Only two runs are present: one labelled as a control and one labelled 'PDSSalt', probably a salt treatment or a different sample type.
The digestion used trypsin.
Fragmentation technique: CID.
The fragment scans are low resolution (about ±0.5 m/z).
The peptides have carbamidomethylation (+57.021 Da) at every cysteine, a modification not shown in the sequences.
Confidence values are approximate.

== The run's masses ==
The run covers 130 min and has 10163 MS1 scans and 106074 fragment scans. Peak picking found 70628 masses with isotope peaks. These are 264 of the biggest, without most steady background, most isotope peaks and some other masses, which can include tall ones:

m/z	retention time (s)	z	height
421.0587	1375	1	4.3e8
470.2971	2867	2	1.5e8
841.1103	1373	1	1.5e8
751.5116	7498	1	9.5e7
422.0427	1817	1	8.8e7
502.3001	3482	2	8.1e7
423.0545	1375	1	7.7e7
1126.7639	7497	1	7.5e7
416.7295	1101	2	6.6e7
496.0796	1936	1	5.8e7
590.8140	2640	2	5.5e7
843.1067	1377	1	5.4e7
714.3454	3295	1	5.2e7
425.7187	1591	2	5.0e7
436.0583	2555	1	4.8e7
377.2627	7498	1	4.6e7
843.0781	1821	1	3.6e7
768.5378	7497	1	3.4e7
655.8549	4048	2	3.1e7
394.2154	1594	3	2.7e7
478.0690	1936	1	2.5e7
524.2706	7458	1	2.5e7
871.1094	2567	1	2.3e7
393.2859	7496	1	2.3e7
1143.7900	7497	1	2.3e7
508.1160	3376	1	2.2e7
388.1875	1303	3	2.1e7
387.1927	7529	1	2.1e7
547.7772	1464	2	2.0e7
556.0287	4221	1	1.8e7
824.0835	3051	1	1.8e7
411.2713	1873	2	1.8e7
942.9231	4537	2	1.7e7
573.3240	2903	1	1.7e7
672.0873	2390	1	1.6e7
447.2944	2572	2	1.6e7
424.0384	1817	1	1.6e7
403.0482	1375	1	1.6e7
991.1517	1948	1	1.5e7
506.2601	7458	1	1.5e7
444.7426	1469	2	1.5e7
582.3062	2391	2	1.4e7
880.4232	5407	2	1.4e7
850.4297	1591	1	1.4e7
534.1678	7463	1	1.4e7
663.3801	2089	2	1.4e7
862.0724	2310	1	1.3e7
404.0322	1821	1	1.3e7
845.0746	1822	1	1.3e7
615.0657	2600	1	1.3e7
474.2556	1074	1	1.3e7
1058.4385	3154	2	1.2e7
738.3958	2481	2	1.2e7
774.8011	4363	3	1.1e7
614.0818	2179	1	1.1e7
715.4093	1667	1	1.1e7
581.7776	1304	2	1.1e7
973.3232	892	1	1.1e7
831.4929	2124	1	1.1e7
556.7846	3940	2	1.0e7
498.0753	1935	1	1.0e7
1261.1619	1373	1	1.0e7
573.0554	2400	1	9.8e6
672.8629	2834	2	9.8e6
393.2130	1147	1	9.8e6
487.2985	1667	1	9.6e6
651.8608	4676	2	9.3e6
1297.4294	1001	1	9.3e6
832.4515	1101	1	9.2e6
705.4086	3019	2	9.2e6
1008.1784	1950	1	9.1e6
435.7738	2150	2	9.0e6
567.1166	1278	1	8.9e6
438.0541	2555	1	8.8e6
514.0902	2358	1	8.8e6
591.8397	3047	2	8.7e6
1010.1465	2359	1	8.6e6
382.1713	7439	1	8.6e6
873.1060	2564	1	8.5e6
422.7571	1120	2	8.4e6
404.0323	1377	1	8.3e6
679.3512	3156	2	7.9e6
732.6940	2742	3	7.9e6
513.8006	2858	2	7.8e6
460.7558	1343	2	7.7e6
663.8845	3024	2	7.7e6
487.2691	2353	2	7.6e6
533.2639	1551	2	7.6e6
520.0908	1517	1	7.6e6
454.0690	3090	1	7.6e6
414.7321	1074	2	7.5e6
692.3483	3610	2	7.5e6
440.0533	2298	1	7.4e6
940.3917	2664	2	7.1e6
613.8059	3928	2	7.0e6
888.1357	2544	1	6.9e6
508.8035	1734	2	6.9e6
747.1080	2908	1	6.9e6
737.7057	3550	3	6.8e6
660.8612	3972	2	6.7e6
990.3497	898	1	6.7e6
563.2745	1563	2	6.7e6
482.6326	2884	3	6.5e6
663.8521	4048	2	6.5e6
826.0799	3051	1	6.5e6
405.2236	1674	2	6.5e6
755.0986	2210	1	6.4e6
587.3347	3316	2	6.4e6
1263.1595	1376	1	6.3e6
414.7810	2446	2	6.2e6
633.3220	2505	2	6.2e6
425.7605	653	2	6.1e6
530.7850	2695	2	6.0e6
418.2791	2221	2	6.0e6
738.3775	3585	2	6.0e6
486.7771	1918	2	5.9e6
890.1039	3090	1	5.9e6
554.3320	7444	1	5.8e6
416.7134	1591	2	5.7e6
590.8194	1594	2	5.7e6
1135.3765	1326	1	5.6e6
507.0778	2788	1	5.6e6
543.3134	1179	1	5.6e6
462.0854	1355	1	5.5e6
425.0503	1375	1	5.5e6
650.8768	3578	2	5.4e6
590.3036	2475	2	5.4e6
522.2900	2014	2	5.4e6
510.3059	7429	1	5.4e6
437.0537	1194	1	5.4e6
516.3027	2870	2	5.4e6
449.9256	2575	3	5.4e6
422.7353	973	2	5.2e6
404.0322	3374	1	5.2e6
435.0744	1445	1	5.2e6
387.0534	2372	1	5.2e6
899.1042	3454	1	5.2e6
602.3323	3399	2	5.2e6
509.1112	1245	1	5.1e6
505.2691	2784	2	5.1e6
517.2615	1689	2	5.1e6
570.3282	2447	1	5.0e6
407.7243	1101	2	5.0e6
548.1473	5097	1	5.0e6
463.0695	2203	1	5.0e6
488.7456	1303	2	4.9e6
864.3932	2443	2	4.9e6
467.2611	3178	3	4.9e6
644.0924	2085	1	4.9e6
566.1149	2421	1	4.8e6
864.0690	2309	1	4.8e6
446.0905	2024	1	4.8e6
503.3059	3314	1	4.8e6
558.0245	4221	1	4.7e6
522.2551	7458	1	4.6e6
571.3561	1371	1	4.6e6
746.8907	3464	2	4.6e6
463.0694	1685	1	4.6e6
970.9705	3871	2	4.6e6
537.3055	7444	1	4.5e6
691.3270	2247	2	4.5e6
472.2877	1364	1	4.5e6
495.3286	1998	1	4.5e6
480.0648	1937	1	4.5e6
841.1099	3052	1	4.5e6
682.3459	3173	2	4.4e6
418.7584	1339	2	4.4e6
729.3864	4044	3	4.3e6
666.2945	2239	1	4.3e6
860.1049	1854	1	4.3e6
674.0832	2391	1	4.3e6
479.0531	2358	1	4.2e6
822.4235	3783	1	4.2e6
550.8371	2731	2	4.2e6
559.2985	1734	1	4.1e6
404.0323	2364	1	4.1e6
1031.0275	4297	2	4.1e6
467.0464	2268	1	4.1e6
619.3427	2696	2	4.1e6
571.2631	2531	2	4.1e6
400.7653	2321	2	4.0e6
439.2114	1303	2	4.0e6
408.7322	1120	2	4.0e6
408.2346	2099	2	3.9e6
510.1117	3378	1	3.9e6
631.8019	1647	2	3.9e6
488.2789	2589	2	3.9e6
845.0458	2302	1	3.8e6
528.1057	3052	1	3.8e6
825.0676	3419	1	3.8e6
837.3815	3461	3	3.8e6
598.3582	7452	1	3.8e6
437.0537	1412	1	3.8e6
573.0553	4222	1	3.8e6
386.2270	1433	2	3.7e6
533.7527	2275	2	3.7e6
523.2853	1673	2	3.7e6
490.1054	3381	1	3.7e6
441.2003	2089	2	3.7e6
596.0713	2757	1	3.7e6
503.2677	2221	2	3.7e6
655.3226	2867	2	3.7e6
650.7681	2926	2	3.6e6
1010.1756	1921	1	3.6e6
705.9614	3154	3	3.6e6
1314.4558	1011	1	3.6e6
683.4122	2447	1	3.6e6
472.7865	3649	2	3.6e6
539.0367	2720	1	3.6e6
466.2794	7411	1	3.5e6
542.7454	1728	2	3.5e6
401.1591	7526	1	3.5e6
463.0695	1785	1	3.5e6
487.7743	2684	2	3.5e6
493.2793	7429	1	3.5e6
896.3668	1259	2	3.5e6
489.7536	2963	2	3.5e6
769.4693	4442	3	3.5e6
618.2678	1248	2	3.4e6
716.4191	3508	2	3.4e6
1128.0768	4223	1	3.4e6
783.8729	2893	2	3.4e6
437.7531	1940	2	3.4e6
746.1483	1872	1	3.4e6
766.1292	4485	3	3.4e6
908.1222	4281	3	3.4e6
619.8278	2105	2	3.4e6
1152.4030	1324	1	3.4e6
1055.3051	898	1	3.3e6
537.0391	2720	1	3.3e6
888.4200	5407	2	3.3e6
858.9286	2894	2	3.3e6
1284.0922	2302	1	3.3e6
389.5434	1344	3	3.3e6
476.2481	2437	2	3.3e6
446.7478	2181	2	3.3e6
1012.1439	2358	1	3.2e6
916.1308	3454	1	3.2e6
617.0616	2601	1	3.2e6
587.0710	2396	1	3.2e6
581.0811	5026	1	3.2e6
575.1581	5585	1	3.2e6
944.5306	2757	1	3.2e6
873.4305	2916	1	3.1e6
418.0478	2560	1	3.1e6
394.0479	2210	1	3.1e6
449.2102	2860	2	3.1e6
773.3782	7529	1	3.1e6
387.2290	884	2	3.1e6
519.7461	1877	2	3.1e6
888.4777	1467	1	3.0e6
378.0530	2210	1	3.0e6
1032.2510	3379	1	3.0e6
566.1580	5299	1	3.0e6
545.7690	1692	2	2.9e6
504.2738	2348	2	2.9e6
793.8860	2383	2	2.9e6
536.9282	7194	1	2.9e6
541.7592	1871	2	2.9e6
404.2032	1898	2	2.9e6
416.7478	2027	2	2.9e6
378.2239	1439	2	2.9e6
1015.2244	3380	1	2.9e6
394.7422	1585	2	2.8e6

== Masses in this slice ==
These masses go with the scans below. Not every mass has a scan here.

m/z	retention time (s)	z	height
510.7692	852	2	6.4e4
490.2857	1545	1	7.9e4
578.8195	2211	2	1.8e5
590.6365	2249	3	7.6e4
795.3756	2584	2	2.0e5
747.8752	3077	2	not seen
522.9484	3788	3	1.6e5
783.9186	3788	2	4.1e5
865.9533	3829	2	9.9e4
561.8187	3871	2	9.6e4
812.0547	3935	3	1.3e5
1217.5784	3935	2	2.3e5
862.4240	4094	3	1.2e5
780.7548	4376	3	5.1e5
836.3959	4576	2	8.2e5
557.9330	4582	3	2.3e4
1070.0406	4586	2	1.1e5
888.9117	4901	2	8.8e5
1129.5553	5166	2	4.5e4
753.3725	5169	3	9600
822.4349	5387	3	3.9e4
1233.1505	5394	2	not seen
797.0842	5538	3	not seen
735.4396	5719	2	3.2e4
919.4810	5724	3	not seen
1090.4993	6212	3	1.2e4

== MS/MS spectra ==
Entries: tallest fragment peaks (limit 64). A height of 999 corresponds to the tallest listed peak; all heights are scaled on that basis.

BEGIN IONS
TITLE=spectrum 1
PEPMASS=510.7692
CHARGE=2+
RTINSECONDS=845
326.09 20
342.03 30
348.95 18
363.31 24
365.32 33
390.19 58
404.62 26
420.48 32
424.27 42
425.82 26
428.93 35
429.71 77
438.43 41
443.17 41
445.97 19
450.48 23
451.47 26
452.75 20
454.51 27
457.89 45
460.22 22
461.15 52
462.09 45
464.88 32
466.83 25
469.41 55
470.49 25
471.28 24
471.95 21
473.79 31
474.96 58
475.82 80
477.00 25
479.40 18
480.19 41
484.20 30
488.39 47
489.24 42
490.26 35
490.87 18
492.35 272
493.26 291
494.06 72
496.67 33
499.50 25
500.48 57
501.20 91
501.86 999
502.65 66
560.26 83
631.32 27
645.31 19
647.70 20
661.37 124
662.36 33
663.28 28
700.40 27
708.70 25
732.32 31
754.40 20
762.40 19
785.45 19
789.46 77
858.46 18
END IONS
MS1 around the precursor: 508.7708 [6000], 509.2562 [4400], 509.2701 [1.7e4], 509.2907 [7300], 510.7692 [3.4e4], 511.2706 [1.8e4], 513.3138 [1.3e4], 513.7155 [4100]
Fragment matches: 390.19 y4+; 489.24 y5+ +V; 560.26 y6+ +A; 661.37 y7+ +T; 789.46 y9+ +GA; 461.15 b6+; 631.32 b8+ +AV; 858.46 y10-H2O+; 342.03 b5-H2O+; 443.17 b6-H2O+; 501.86 precursor-H2O++; 662.36 y7+ 13C
Sequences that fit: {"SGSGATAVTAAK": "near certain"}

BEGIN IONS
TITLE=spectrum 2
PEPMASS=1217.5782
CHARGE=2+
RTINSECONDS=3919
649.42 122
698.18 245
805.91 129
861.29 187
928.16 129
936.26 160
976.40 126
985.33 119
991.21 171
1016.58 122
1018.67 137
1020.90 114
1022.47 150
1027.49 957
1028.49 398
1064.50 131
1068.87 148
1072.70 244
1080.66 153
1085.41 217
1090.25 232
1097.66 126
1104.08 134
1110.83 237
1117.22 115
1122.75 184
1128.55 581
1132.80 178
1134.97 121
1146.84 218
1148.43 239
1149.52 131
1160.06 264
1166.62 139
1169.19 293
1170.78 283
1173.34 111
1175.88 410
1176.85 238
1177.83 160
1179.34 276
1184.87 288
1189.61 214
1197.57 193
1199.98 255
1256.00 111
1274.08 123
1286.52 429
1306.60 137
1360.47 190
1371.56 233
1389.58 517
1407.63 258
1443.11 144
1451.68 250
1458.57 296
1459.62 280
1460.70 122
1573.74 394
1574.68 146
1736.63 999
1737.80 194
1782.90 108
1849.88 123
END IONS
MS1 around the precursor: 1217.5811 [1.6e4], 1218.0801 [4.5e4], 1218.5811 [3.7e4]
Fragment matches: 1027.49 y9+; 1128.55 y10+ +T; 1286.52 y12+ +AS; 1458.57 y14+ +GD; 1573.74 y15+ +D; 1736.63 y16+ +Y; 1849.88 y17+ +I; 698.18 b6+; 861.29 b7+ +Y; 976.40 b8+ +D; 1148.43 b10+ +GD; 1306.60 b12+ +AS; 1407.63 b13+ +T; 1197.57 y11-H2O+; 1389.58 b13-H2O+; 1028.49 y9+ 13C; 1149.52 b10+ 13C; 1459.62 y14+ 13C; 1574.68 y15+ 13C; 1737.80 y16+ 13C
Sequences that fit: {"LDQLDIYDGDASTPVEETVEPK": "very likely"}

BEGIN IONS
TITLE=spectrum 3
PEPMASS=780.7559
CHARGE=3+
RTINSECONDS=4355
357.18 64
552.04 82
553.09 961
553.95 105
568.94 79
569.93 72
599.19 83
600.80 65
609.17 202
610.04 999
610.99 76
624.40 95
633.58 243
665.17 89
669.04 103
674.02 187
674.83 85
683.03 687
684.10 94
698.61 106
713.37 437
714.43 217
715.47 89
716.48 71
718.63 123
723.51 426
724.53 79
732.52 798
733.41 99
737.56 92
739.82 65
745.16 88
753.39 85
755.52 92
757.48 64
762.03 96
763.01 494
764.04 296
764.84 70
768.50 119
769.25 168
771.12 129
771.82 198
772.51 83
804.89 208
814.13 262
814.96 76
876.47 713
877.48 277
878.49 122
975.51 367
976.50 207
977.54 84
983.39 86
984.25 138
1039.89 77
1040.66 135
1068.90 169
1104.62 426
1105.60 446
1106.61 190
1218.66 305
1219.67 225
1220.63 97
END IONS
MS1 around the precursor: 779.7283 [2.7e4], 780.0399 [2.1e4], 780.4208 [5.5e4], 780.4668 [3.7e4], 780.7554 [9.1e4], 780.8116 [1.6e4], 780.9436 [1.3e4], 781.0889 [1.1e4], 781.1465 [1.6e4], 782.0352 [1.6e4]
Fragment matches: 713.37 y7+; 357.18 y7++; 876.47 y8+ +Y; 975.51 y9+ +V; 633.58 b12++; 683.03 b13++ +V; 732.52 b14++ +V; 814.13 b15++ +Y; 1068.90 b20++; 624.40 b12-H2O++; 674.02 b13-H2O++; 723.51 b14-H2O++; 804.89 b15-H2O++; 714.43 y7+ 13C; 877.48 y8+ 13C; 976.50 y9+ 13C
Sequences that fit: {"TLTAVHDGLLEDVVYPAEIVGK via the M+1 peak": "toss-up", "TLTAVHDGILEDVVYPAEIVGK via the M+1 peak": "toss-up"}

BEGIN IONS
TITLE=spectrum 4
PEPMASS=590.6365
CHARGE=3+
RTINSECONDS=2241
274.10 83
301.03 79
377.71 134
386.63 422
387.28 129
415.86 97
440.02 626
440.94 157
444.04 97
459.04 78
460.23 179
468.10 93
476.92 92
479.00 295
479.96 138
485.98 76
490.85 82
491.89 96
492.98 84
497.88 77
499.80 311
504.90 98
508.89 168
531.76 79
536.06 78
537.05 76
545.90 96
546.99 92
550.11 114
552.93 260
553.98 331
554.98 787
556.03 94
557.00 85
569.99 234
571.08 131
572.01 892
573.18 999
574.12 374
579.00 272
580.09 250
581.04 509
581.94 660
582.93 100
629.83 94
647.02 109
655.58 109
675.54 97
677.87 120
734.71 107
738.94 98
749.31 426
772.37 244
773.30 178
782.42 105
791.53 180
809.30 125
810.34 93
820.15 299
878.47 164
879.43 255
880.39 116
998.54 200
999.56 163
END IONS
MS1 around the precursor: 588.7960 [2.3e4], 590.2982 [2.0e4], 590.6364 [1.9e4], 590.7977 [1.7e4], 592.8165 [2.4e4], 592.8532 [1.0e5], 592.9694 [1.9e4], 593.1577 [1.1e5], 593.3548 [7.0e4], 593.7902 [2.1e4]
Fragment matches: 274.10 y2+ +VR; 460.23 y4+ +GE; 772.37 y7+ +PSQ; 386.63 y7++; 677.87 y12++; 734.71 y13++ +I; 791.53 y14++ +N; 820.15 y15++ +G; 782.42 b7+; 998.54 b9+ +TD; 499.80 b9++; 749.31 b14++; 485.98 y9-H2O++; 675.54 b13-H2O++ or y6+
Sequences that fit: {"MGNIRPITDPSQGEVR": "near certain"}

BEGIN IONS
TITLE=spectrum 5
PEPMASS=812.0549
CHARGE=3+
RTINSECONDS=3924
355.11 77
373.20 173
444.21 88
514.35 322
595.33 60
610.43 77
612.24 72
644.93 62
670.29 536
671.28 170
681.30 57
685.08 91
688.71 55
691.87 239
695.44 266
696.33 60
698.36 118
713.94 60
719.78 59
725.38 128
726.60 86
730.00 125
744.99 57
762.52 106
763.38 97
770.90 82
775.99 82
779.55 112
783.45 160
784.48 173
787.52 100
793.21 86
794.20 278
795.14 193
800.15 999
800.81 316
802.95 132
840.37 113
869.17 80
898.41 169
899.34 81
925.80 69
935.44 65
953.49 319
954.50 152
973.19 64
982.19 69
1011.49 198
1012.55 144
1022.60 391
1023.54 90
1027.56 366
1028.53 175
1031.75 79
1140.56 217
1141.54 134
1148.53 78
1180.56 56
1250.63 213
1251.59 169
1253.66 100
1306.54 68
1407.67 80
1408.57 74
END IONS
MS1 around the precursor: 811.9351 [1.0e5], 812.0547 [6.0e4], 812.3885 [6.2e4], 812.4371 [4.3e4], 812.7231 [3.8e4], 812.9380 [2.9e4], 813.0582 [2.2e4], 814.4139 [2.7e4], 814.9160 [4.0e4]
The same neutral mass as scan 2, at another charge and at about the same time. Shared peaks include that scan's b6+, b10+, b12+, b13+ and y9+.
Fragment matches: 373.20 y3+ +EPK; 1027.56 y9+; 514.35 y9++; 730.00 y14++; 787.52 y15++ +D; 869.17 y16++ +Y; 925.80 y17++ +I; 698.36 b6+; 1148.53 b10+; 610.43 b11++ +A; 1306.54 b12+ +S; 1407.67 b13+ +T; 982.19 b18++; 1031.75 b19++ +V; 355.11 y3-H2O+; 681.30 b6-NH3+; 644.93 b12-H2O++; 695.44 b13-H2O++; 973.19 b18-H2O++; 1022.60 b19-H2O++; 670.29 a6+; 1028.53 y9+ 13C; 1408.57 b13+ 13C
Sequences that fit: {"LDQLDIYDGDASTPVEETVEPK": "very likely"}

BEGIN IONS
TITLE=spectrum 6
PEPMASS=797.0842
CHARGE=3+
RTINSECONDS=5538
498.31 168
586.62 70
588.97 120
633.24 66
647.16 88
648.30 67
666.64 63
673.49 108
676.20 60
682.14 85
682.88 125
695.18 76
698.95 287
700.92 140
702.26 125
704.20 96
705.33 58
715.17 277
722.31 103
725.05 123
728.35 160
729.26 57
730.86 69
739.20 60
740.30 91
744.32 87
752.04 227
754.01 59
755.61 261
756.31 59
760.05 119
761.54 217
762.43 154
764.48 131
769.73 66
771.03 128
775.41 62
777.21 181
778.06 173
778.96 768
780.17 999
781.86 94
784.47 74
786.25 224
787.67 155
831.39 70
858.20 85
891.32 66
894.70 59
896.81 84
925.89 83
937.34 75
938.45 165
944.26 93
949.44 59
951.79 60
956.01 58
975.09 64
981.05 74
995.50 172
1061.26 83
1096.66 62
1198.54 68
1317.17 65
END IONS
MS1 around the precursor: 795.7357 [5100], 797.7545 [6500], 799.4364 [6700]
Fragment matches: 728.35 y6+; 995.50 y9+ +PAV; 780.17 y14++; 702.26 b7+; 944.26 b9+ +EL; 781.86 b15++; 771.03 y14-H2O++; 729.26 y6+ 13C
Sequences that fit: {"DLSSLADELTLHVPAVPDPFPR": "very likely"}

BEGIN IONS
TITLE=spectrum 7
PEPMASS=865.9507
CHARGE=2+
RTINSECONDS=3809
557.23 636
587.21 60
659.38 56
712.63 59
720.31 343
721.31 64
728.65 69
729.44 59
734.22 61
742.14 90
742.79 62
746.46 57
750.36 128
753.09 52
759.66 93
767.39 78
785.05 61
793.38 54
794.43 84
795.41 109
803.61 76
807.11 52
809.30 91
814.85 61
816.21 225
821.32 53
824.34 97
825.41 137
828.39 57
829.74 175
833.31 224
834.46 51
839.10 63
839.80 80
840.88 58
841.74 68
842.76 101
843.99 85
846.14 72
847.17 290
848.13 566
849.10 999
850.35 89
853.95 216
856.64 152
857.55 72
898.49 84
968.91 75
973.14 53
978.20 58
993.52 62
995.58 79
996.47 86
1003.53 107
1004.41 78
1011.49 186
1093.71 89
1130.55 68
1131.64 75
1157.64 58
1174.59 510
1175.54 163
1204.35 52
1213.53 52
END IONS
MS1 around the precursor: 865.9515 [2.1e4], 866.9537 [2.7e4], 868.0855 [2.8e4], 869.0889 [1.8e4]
Fragment matches: 557.23 y5+; 720.31 y6+ +Y; 833.31 y7+ +I; 1003.53 y9+ +GI; 1131.64 y10+ +Q; 898.49 b8+; 1011.49 b9+ +I; 1174.59 b10+ +Y; 767.39 b7-H2O+; 993.52 b9-H2O+; 721.31 y6+ 13C; 834.46 y7+ 13C; 1004.41 y9+ 13C; 1175.54 b10+ 13C
Sequences that fit: {"EEEVLQGIIYPPTSR": "very likely"}

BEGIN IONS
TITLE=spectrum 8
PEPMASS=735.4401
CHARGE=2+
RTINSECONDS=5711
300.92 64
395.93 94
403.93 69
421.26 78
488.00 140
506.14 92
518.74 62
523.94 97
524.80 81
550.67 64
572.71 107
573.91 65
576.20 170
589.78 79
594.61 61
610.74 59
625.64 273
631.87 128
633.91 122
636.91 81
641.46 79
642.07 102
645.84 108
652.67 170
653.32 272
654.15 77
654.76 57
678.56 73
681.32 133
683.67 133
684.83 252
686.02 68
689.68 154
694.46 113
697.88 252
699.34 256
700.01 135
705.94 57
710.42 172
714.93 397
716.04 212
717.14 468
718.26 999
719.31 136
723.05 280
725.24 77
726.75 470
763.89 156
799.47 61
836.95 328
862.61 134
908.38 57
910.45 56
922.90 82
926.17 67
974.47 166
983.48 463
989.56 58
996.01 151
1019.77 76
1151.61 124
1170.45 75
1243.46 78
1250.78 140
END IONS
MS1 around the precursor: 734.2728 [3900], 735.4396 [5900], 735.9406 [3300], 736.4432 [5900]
Fragment matches: 983.48 y10+; 1151.61 b10+; 1250.78 b11+ +V; 641.46 y7-H2O+; 908.38 b8-NH3+; 726.75 precursor-H2O++
Sequences that fit: {"LIFIPINNIIVGSG": "very likely"}

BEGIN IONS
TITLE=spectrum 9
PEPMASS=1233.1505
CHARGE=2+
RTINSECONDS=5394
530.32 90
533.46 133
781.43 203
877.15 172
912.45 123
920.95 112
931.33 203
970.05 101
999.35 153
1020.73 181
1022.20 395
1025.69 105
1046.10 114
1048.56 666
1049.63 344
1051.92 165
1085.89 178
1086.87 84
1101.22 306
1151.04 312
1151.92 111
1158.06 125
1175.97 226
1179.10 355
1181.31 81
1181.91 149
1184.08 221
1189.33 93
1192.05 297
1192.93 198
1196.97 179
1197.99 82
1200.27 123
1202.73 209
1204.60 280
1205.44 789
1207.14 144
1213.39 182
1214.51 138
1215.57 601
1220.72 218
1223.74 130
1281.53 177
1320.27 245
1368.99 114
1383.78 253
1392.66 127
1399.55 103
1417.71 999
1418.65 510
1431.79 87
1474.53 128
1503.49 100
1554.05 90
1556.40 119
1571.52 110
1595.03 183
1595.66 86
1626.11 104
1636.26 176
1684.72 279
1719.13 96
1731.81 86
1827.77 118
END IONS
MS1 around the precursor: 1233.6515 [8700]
Fragment matches: 781.43 y7+; 1417.71 y14+; 1048.56 b11+; 1684.72 b18+; 1399.55 y14-H2O+; 1049.63 b11+ 13C; 1418.65 y14+ 13C
Sequences that fit: {"VGLVAPVDVVVPPGNTGLDPSQTSF": "toss-up"}

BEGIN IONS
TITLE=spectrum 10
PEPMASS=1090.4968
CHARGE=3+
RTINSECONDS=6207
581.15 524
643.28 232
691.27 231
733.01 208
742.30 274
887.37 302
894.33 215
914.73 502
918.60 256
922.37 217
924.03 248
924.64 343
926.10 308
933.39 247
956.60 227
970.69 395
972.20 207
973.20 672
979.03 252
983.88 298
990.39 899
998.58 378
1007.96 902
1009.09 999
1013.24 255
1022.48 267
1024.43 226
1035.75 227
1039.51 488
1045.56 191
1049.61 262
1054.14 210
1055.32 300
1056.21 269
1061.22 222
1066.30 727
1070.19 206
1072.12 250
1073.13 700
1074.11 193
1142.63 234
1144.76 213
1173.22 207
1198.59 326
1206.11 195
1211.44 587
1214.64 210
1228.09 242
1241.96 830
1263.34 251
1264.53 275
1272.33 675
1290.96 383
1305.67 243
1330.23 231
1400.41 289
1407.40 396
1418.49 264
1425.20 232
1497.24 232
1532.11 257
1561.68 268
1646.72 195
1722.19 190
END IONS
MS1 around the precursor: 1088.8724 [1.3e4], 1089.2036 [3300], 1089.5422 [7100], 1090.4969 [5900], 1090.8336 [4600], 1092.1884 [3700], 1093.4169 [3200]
Fragment matches: 581.15 y4+; 990.39 y7+ +FVY; 926.10 y15++; 1142.63 b11+; 1418.49 b13+ +FE; 1263.34 b23++; 1561.68 b27++; 914.73 b17-H2O++ or b9+
Sequences that fit: {"SAGLEIDDIDLFELNEAFASQFVYCCNK via the M+1 peak": "long shot", "SAGLEIDDIDLFELN[+0.9840]EAFASQFVYCCNK": "long shot"}

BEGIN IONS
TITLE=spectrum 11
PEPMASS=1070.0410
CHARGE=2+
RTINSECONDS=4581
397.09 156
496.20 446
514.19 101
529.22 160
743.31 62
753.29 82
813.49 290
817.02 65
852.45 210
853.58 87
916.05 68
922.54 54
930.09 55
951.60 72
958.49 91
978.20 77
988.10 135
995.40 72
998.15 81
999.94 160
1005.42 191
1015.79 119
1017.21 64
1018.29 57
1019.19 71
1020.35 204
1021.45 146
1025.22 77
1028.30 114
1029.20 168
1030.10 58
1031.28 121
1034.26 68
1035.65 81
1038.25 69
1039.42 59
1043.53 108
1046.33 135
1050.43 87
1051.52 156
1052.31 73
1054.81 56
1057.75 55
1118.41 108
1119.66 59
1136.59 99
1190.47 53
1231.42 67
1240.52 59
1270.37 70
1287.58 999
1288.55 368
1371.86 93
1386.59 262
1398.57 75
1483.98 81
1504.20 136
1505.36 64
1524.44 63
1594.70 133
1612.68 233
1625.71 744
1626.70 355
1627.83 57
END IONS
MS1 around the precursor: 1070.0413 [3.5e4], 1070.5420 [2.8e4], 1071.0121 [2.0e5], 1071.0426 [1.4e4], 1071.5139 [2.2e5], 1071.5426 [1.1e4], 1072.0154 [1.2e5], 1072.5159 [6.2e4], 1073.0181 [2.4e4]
Fragment matches: 1020.35 y8+; 1190.47 y10+ +AV; 1287.58 y11+ +P; 1386.59 y12+ +V; 1625.71 y15+ +PAA; 813.49 y15++; 514.19 b5+; 753.29 b8+ +PAA; 852.45 b9+ +V; 1594.70 b16+; 397.09 b4-H2O+; 496.20 b5-H2O+; 853.58 b9+ 13C; 1021.45 y8+ 13C; 1288.55 y11+ 13C; 1626.70 y15+ 13C
Sequences that fit: {"[+42.0106]-ATLSVPAAVPAVAEDCEQLR": "very likely"}

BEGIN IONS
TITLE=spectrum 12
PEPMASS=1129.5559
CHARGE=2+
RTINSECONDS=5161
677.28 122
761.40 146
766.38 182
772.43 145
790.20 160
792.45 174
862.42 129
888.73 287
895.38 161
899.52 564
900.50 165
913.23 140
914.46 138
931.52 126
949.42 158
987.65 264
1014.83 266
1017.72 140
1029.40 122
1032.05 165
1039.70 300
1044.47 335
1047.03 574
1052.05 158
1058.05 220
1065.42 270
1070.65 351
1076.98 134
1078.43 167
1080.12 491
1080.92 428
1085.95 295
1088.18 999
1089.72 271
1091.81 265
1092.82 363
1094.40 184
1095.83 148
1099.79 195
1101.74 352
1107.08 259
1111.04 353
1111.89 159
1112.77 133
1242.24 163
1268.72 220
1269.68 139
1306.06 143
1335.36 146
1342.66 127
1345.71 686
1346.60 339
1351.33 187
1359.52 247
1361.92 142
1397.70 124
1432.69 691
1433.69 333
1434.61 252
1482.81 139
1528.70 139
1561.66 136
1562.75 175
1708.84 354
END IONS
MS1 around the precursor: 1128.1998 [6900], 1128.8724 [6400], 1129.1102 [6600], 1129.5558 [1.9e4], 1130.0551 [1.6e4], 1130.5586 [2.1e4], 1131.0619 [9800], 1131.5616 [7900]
Fragment matches: 899.52 y9+; 1345.71 y13+; 1432.69 y14+ +S; 1561.66 y15+ +E; 1708.84 y16+ +F; 1359.52 b12+; 895.38 b8-H2O+; 900.50 y9+ 13C; 1346.60 y13+ 13C; 1433.69 y14+ 13C
Sequences that fit: {"FTMGLFESPYADPSLVGELGK": "very likely"}

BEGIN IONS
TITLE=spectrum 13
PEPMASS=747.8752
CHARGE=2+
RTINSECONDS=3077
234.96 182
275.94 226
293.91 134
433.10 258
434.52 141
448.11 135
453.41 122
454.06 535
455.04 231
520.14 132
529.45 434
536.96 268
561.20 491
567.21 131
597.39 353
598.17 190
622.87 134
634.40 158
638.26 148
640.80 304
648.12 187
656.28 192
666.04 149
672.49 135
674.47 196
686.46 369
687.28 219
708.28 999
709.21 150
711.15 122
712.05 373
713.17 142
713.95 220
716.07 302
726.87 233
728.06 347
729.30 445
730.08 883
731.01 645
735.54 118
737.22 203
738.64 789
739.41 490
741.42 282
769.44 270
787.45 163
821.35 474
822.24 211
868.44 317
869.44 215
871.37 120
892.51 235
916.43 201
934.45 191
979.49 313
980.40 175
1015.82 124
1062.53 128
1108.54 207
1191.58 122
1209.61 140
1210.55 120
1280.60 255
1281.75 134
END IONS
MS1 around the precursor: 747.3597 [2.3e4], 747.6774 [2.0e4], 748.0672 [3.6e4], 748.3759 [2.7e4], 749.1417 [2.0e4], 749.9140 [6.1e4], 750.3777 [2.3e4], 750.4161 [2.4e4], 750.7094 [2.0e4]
Fragment matches: 433.10 y3+ +EER; 561.20 y4+ +Q; 708.28 y5+ +F; 821.35 y6+ +L; 892.51 y7+ +A; 979.49 y8+ +S; 1108.54 y9+ +E; 1209.61 y10+ +T; 1280.60 y11+ +A; 640.80 y11++; 787.45 b8+; 934.45 b9+ +F; 1062.53 b10+ +Q; 1191.58 b11+ +E; 656.28 b7-H2O+; 769.44 b8-H2O+; 916.43 b9-H2O+; 738.64 precursor-H2O++; 709.21 y5+ 13C; 822.24 y6+ 13C; 980.40 y8+ 13C; 1210.55 y10+ 13C; 1281.75 y11+ 13C
Sequences that fit: {"TLATESALFQEER": "near certain"}

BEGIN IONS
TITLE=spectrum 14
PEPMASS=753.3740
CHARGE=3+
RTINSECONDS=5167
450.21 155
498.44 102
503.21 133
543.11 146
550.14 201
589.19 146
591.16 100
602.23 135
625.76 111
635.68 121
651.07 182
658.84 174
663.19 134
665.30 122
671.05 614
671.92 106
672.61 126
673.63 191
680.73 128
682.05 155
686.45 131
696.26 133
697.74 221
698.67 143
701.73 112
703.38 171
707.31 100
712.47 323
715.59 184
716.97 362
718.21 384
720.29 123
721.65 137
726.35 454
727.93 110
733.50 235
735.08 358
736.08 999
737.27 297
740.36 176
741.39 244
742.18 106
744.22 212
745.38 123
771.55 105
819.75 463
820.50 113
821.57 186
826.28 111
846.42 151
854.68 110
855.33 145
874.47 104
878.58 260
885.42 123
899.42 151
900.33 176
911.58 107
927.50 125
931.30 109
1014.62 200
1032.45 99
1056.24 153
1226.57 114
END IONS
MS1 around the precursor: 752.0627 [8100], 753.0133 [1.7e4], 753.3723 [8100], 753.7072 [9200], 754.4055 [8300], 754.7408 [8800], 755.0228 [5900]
Fragment matches: 503.21 y5+; 715.59 y7+ +LV; 899.42 y9+ +PS; 1014.62 y10+ +D; 673.63 y13++ +PYA; 716.97 y14++ +S; 855.33 y16++ +FE; 911.58 y17++ +L; 1056.24 y20++ +TMG; 680.73 b12++; 878.58 b16++
Sequences that fit: {"FTMGLFESPYADPSLVGELGK": "near certain"}

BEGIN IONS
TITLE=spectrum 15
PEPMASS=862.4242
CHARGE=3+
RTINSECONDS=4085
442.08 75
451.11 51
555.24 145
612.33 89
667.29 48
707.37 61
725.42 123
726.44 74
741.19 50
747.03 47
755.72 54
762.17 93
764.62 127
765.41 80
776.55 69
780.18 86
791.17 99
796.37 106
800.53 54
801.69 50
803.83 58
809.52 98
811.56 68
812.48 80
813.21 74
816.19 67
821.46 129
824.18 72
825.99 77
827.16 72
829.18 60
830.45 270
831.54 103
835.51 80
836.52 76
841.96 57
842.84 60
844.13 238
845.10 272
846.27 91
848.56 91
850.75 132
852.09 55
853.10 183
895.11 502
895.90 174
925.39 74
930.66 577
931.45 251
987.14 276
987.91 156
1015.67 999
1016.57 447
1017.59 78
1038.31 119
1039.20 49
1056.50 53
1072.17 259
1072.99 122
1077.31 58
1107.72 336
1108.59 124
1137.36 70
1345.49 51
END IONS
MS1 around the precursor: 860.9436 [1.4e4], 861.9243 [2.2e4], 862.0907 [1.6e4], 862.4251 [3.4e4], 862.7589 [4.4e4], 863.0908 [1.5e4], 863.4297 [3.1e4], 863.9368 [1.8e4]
Fragment matches: 764.62 y15++; 830.45 y16++ +M; 895.11 y17++ +E; 930.66 y18++ +A; 987.14 y19++ +I; 1015.67 y20++ +G; 1072.17 y21++ +I; 1107.72 y22++ +A; 442.08 b5+; 555.24 b6+ +I; 612.33 b7+ +G; 725.42 b8+ +I; 796.37 b9+ +A; 925.39 b10+ +E; 1056.50 b11+ +M; 821.46 y16-H2O++; 726.44 b8+ 13C
Sequences that fit: {"GEAIAIGIAEMPTAVMATCDHGAVAK via the M+1 peak": "very likely"}

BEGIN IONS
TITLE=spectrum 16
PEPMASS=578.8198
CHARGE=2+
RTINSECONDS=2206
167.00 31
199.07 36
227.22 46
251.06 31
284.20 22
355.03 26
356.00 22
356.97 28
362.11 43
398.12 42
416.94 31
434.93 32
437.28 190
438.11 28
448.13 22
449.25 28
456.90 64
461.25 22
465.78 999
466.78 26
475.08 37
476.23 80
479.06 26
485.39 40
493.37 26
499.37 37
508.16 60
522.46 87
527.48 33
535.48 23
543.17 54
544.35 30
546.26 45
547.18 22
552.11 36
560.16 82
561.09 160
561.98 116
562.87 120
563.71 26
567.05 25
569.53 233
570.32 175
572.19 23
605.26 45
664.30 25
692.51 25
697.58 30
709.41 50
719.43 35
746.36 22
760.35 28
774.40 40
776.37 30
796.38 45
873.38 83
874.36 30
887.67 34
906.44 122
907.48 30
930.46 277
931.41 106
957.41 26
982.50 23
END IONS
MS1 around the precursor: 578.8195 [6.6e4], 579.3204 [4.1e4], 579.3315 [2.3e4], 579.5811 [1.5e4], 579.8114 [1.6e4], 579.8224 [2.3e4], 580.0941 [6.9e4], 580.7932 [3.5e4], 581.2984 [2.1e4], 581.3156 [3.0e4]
Fragment matches: 476.23 y4+; 605.26 y5+ +E; 776.37 y7+ +GN; 873.38 y8+ +P; 437.28 y8++; 930.46 y9+ +G; 465.78 y9++; 522.46 y10++ +L; 227.22 b2+ +LL; 284.20 b3+ +G; 982.50 b10+; 664.30 b7-NH3+; 199.07 a2+; 569.53 precursor-H2O++; 874.36 y8+ 13C; 931.41 y9+ 13C
Sequences that fit: {"LLGPGNETSIR": "near certain"}

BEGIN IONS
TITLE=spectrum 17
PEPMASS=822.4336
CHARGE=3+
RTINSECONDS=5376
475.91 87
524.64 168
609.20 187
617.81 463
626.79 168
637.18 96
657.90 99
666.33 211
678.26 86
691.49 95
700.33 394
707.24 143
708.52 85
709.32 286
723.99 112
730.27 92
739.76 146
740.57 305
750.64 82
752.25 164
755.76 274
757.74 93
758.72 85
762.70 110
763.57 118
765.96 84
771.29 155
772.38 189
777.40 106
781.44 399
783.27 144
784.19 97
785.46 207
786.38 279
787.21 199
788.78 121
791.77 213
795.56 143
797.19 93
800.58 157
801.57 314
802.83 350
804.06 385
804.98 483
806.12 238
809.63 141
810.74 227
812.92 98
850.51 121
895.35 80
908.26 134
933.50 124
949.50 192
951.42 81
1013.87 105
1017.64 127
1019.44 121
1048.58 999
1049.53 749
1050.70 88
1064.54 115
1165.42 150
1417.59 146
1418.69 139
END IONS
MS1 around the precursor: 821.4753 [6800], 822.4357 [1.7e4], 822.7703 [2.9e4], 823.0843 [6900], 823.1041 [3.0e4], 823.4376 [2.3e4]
Fragment matches: 666.33 y6+; 781.44 y7+ +D; 951.42 y9+ +GL; 1417.59 y14+; 850.51 b9+; 949.50 b10+ +V; 1048.58 b11+ +V; 786.38 b17++; 933.50 y9-H2O+; 1049.53 b11+ 13C; 1418.69 y14+ 13C
Sequences that fit: {"VGLVAPVDVVVPPGNTGLDPSQTSF": "very likely"}

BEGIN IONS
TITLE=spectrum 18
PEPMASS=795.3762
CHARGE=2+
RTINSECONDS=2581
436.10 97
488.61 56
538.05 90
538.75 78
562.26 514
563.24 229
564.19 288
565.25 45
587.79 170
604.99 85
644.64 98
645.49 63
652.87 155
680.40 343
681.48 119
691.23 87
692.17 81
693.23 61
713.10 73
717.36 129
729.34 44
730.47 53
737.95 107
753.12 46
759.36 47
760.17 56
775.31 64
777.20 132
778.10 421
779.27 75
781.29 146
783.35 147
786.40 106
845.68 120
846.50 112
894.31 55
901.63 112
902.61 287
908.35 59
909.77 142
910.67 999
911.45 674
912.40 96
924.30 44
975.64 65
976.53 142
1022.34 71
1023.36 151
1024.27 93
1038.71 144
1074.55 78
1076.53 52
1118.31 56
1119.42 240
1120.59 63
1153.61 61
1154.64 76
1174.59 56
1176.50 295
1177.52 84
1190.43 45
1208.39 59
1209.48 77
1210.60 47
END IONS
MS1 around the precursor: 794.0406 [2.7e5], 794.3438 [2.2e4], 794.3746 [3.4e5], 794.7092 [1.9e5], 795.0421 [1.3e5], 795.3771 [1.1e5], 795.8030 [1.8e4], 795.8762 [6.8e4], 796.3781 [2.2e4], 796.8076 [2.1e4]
Fragment matches: 781.29 y6+; 894.31 y7+ +I; 1119.42 y9+ +PQ; 1176.50 y10+ +G; 652.87 y11++ +Q; 717.36 y12++ +E; 924.30 b9+; 786.40 precursor-H2O++; 1120.59 y9+ 13C; 1177.52 y10+ 13C
Sequences that fit: {"GVEQGPQIDDEQFK": "very likely"}

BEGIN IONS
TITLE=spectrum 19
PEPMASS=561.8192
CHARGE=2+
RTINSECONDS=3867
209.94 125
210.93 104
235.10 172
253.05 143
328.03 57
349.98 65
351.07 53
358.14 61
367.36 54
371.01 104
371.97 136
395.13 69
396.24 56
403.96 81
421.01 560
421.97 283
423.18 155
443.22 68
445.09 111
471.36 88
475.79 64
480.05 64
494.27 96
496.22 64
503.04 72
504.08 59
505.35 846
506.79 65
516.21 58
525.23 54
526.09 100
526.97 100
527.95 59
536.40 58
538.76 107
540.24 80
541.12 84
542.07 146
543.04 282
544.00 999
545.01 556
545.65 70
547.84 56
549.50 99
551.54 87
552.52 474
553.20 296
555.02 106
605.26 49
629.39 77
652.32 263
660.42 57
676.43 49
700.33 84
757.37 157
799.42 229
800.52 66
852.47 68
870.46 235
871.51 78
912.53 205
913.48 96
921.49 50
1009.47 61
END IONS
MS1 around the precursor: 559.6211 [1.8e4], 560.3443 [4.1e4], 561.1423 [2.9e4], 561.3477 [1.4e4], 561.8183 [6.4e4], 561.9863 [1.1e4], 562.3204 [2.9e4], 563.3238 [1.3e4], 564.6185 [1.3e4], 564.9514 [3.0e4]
Fragment matches: 253.05 y2+ +PH; 423.18 y4+ +GL; 494.27 y5+ +A; 652.32 y7+ +SA; 799.42 y8+ +F; 912.53 y9+ +L; 1009.47 y10+ +P; 505.35 y10++; 471.36 b4+; 629.39 b6+ +SA; 700.33 b7+ +A; 757.37 b8+ +G; 870.46 b9+ +L; 235.10 y2-H2O+; 540.24 b5-H2O+; 852.47 b9-H2O+; 443.22 a4+; 552.52 precursor-H2O++; 800.52 y8+ 13C; 871.51 b9+ 13C; 913.48 y9+ 13C
Sequences that fit: {"IPLFSAAGLPH": "near certain"}

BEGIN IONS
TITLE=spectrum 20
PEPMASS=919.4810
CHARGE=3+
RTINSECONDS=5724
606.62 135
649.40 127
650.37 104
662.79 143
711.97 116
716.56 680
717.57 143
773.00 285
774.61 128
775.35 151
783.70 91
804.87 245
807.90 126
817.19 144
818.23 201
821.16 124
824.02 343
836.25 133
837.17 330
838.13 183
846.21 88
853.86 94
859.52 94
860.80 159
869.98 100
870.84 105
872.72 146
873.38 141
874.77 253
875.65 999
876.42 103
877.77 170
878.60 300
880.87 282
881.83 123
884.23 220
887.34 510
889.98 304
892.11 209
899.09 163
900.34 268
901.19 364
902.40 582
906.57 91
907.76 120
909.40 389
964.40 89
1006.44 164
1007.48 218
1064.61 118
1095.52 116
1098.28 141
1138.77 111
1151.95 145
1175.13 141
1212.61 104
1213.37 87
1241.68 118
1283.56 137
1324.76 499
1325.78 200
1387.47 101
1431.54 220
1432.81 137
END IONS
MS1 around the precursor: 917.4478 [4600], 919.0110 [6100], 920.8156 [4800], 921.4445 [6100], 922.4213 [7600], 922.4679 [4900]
Fragment matches: 649.40 y6+; 909.40 y8+ +FI; 1006.44 y9+ +P; 1431.54 y13+; 716.56 y13++; 773.00 y14++ +L; 1324.76 b12+; 662.79 b12++; 875.65 b16++; 1325.78 b12+ 13C
Sequences that fit: {"VGAEANLEQWLLPTNLPFITTGENK via the M+1 peak": "likely"}

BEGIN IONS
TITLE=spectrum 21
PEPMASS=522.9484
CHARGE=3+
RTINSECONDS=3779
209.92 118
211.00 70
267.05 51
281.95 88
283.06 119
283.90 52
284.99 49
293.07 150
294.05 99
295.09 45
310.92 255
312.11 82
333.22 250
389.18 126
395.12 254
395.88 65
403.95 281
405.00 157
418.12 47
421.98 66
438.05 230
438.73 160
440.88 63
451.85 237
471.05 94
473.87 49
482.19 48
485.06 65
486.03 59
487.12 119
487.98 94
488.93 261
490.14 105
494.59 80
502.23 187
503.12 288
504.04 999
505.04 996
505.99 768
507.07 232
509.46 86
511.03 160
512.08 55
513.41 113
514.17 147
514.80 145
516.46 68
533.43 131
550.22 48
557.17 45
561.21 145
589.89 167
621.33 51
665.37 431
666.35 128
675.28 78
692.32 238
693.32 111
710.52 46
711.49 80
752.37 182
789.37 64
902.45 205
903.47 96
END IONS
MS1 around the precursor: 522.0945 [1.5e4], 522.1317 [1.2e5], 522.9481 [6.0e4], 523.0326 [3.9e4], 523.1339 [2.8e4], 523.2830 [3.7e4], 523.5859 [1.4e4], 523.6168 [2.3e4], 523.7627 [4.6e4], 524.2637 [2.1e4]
Fragment matches: 389.18 y3+ +QNK; 502.23 y4+ +L; 665.37 y5+ +Y; 333.22 y5++; 438.73 y7++ +PI; 473.87 y8++ +A; 621.33 b5+; 692.32 b6+ +A; 789.37 b7+ +P; 395.12 b7++; 902.45 b8+ +I; 451.85 b8++; 533.43 b9++ +Y; 589.89 b10++ +L; 675.28 b6-NH3+; 666.35 y5+ 13C; 693.32 b6+ 13C; 903.47 b8+ 13C
Sequences that fit: {"VPYFNAPIYLQNK": "near certain"}

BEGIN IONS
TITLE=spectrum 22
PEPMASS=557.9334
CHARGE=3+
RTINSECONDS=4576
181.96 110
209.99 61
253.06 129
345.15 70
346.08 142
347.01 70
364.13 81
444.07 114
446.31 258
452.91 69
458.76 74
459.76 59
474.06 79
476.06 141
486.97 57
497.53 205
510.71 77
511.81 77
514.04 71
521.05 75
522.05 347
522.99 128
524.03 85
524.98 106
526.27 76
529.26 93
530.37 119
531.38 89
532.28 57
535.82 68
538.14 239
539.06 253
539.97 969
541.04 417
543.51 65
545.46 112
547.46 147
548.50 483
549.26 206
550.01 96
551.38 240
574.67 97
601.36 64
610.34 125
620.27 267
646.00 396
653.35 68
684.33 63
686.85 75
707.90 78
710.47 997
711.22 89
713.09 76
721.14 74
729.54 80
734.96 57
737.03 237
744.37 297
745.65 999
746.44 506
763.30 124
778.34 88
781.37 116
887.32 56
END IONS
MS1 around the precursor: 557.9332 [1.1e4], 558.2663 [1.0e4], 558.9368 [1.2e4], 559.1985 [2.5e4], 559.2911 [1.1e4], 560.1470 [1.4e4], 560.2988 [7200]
Fragment matches: 181.96 y1+ +Y; 253.06 y2+ +A; 653.35 y6+; 781.37 y7+ +Q; 521.05 b5+; 620.27 b6+ +V; 778.34 b8+ +SA; 446.31 b9++ +L; 574.67 b11++ +QE; 610.34 b12++ +A; 646.00 b13++ +A; 710.47 b14++ +E; 745.65 b15++ +A; 364.13 y3-H2O+; 763.30 y7-H2O+; 345.15 b3-H2O+; 346.08 b3-NH3+; 601.36 b12-H2O++; 737.03 b15-H2O++
Sequences that fit: {"FQSSAVSALQEAAEAY": "very likely"}

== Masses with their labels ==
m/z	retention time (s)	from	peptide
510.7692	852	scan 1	SGSGATAVTAAK
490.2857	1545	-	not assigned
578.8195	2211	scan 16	LLGPGNETSIR
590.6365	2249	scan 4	MGNIRPITDPSQGEVR
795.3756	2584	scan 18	GVEQGPQIDDEQFK
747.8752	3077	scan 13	TLATESALFQEER
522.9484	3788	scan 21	VPYFNAPIYLQNK
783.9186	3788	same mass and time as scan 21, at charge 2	VPYFNAPIYLQNK
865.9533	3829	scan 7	EEEVLQGIIYPPTSR
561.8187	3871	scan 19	IPLFSAAGLPH
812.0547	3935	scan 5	LDQLDIYDGDASTPVEETVEPK
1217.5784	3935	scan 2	LDQLDIYDGDASTPVEETVEPK
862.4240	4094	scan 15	GEAIAIGIAEMPTAVMATCDHGAVAK via the M+1 peak
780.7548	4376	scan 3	TLTAVHDGLLEDVVYPAEIVGK via the M+1 peak (I or L uncertain)
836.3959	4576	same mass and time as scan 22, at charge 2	FQSSAVSALQEAAEAY
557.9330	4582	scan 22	FQSSAVSALQEAAEAY
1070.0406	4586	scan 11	[+42.0106]-ATLSVPAAVPAVAEDCEQLR
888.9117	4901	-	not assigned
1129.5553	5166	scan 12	FTMGLFESPYADPSLVGELGK
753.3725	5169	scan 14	FTMGLFESPYADPSLVGELGK
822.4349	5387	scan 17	VGLVAPVDVVVPPGNTGLDPSQTSF
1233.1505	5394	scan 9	VGLVAPVDVVVPPGNTGLDPSQTSF (only a guess)
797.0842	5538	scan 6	DLSSLADELTLHVPAVPDPFPR
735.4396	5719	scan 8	LIFIPINNIIVGSG
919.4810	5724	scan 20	VGAEANLEQWLLPTNLPFITTGENK via the M+1 peak (uncertain)
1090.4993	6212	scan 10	SAGLEIDDIDLFELNEAFASQFVYCCNK via the M+1 peak (only a guess)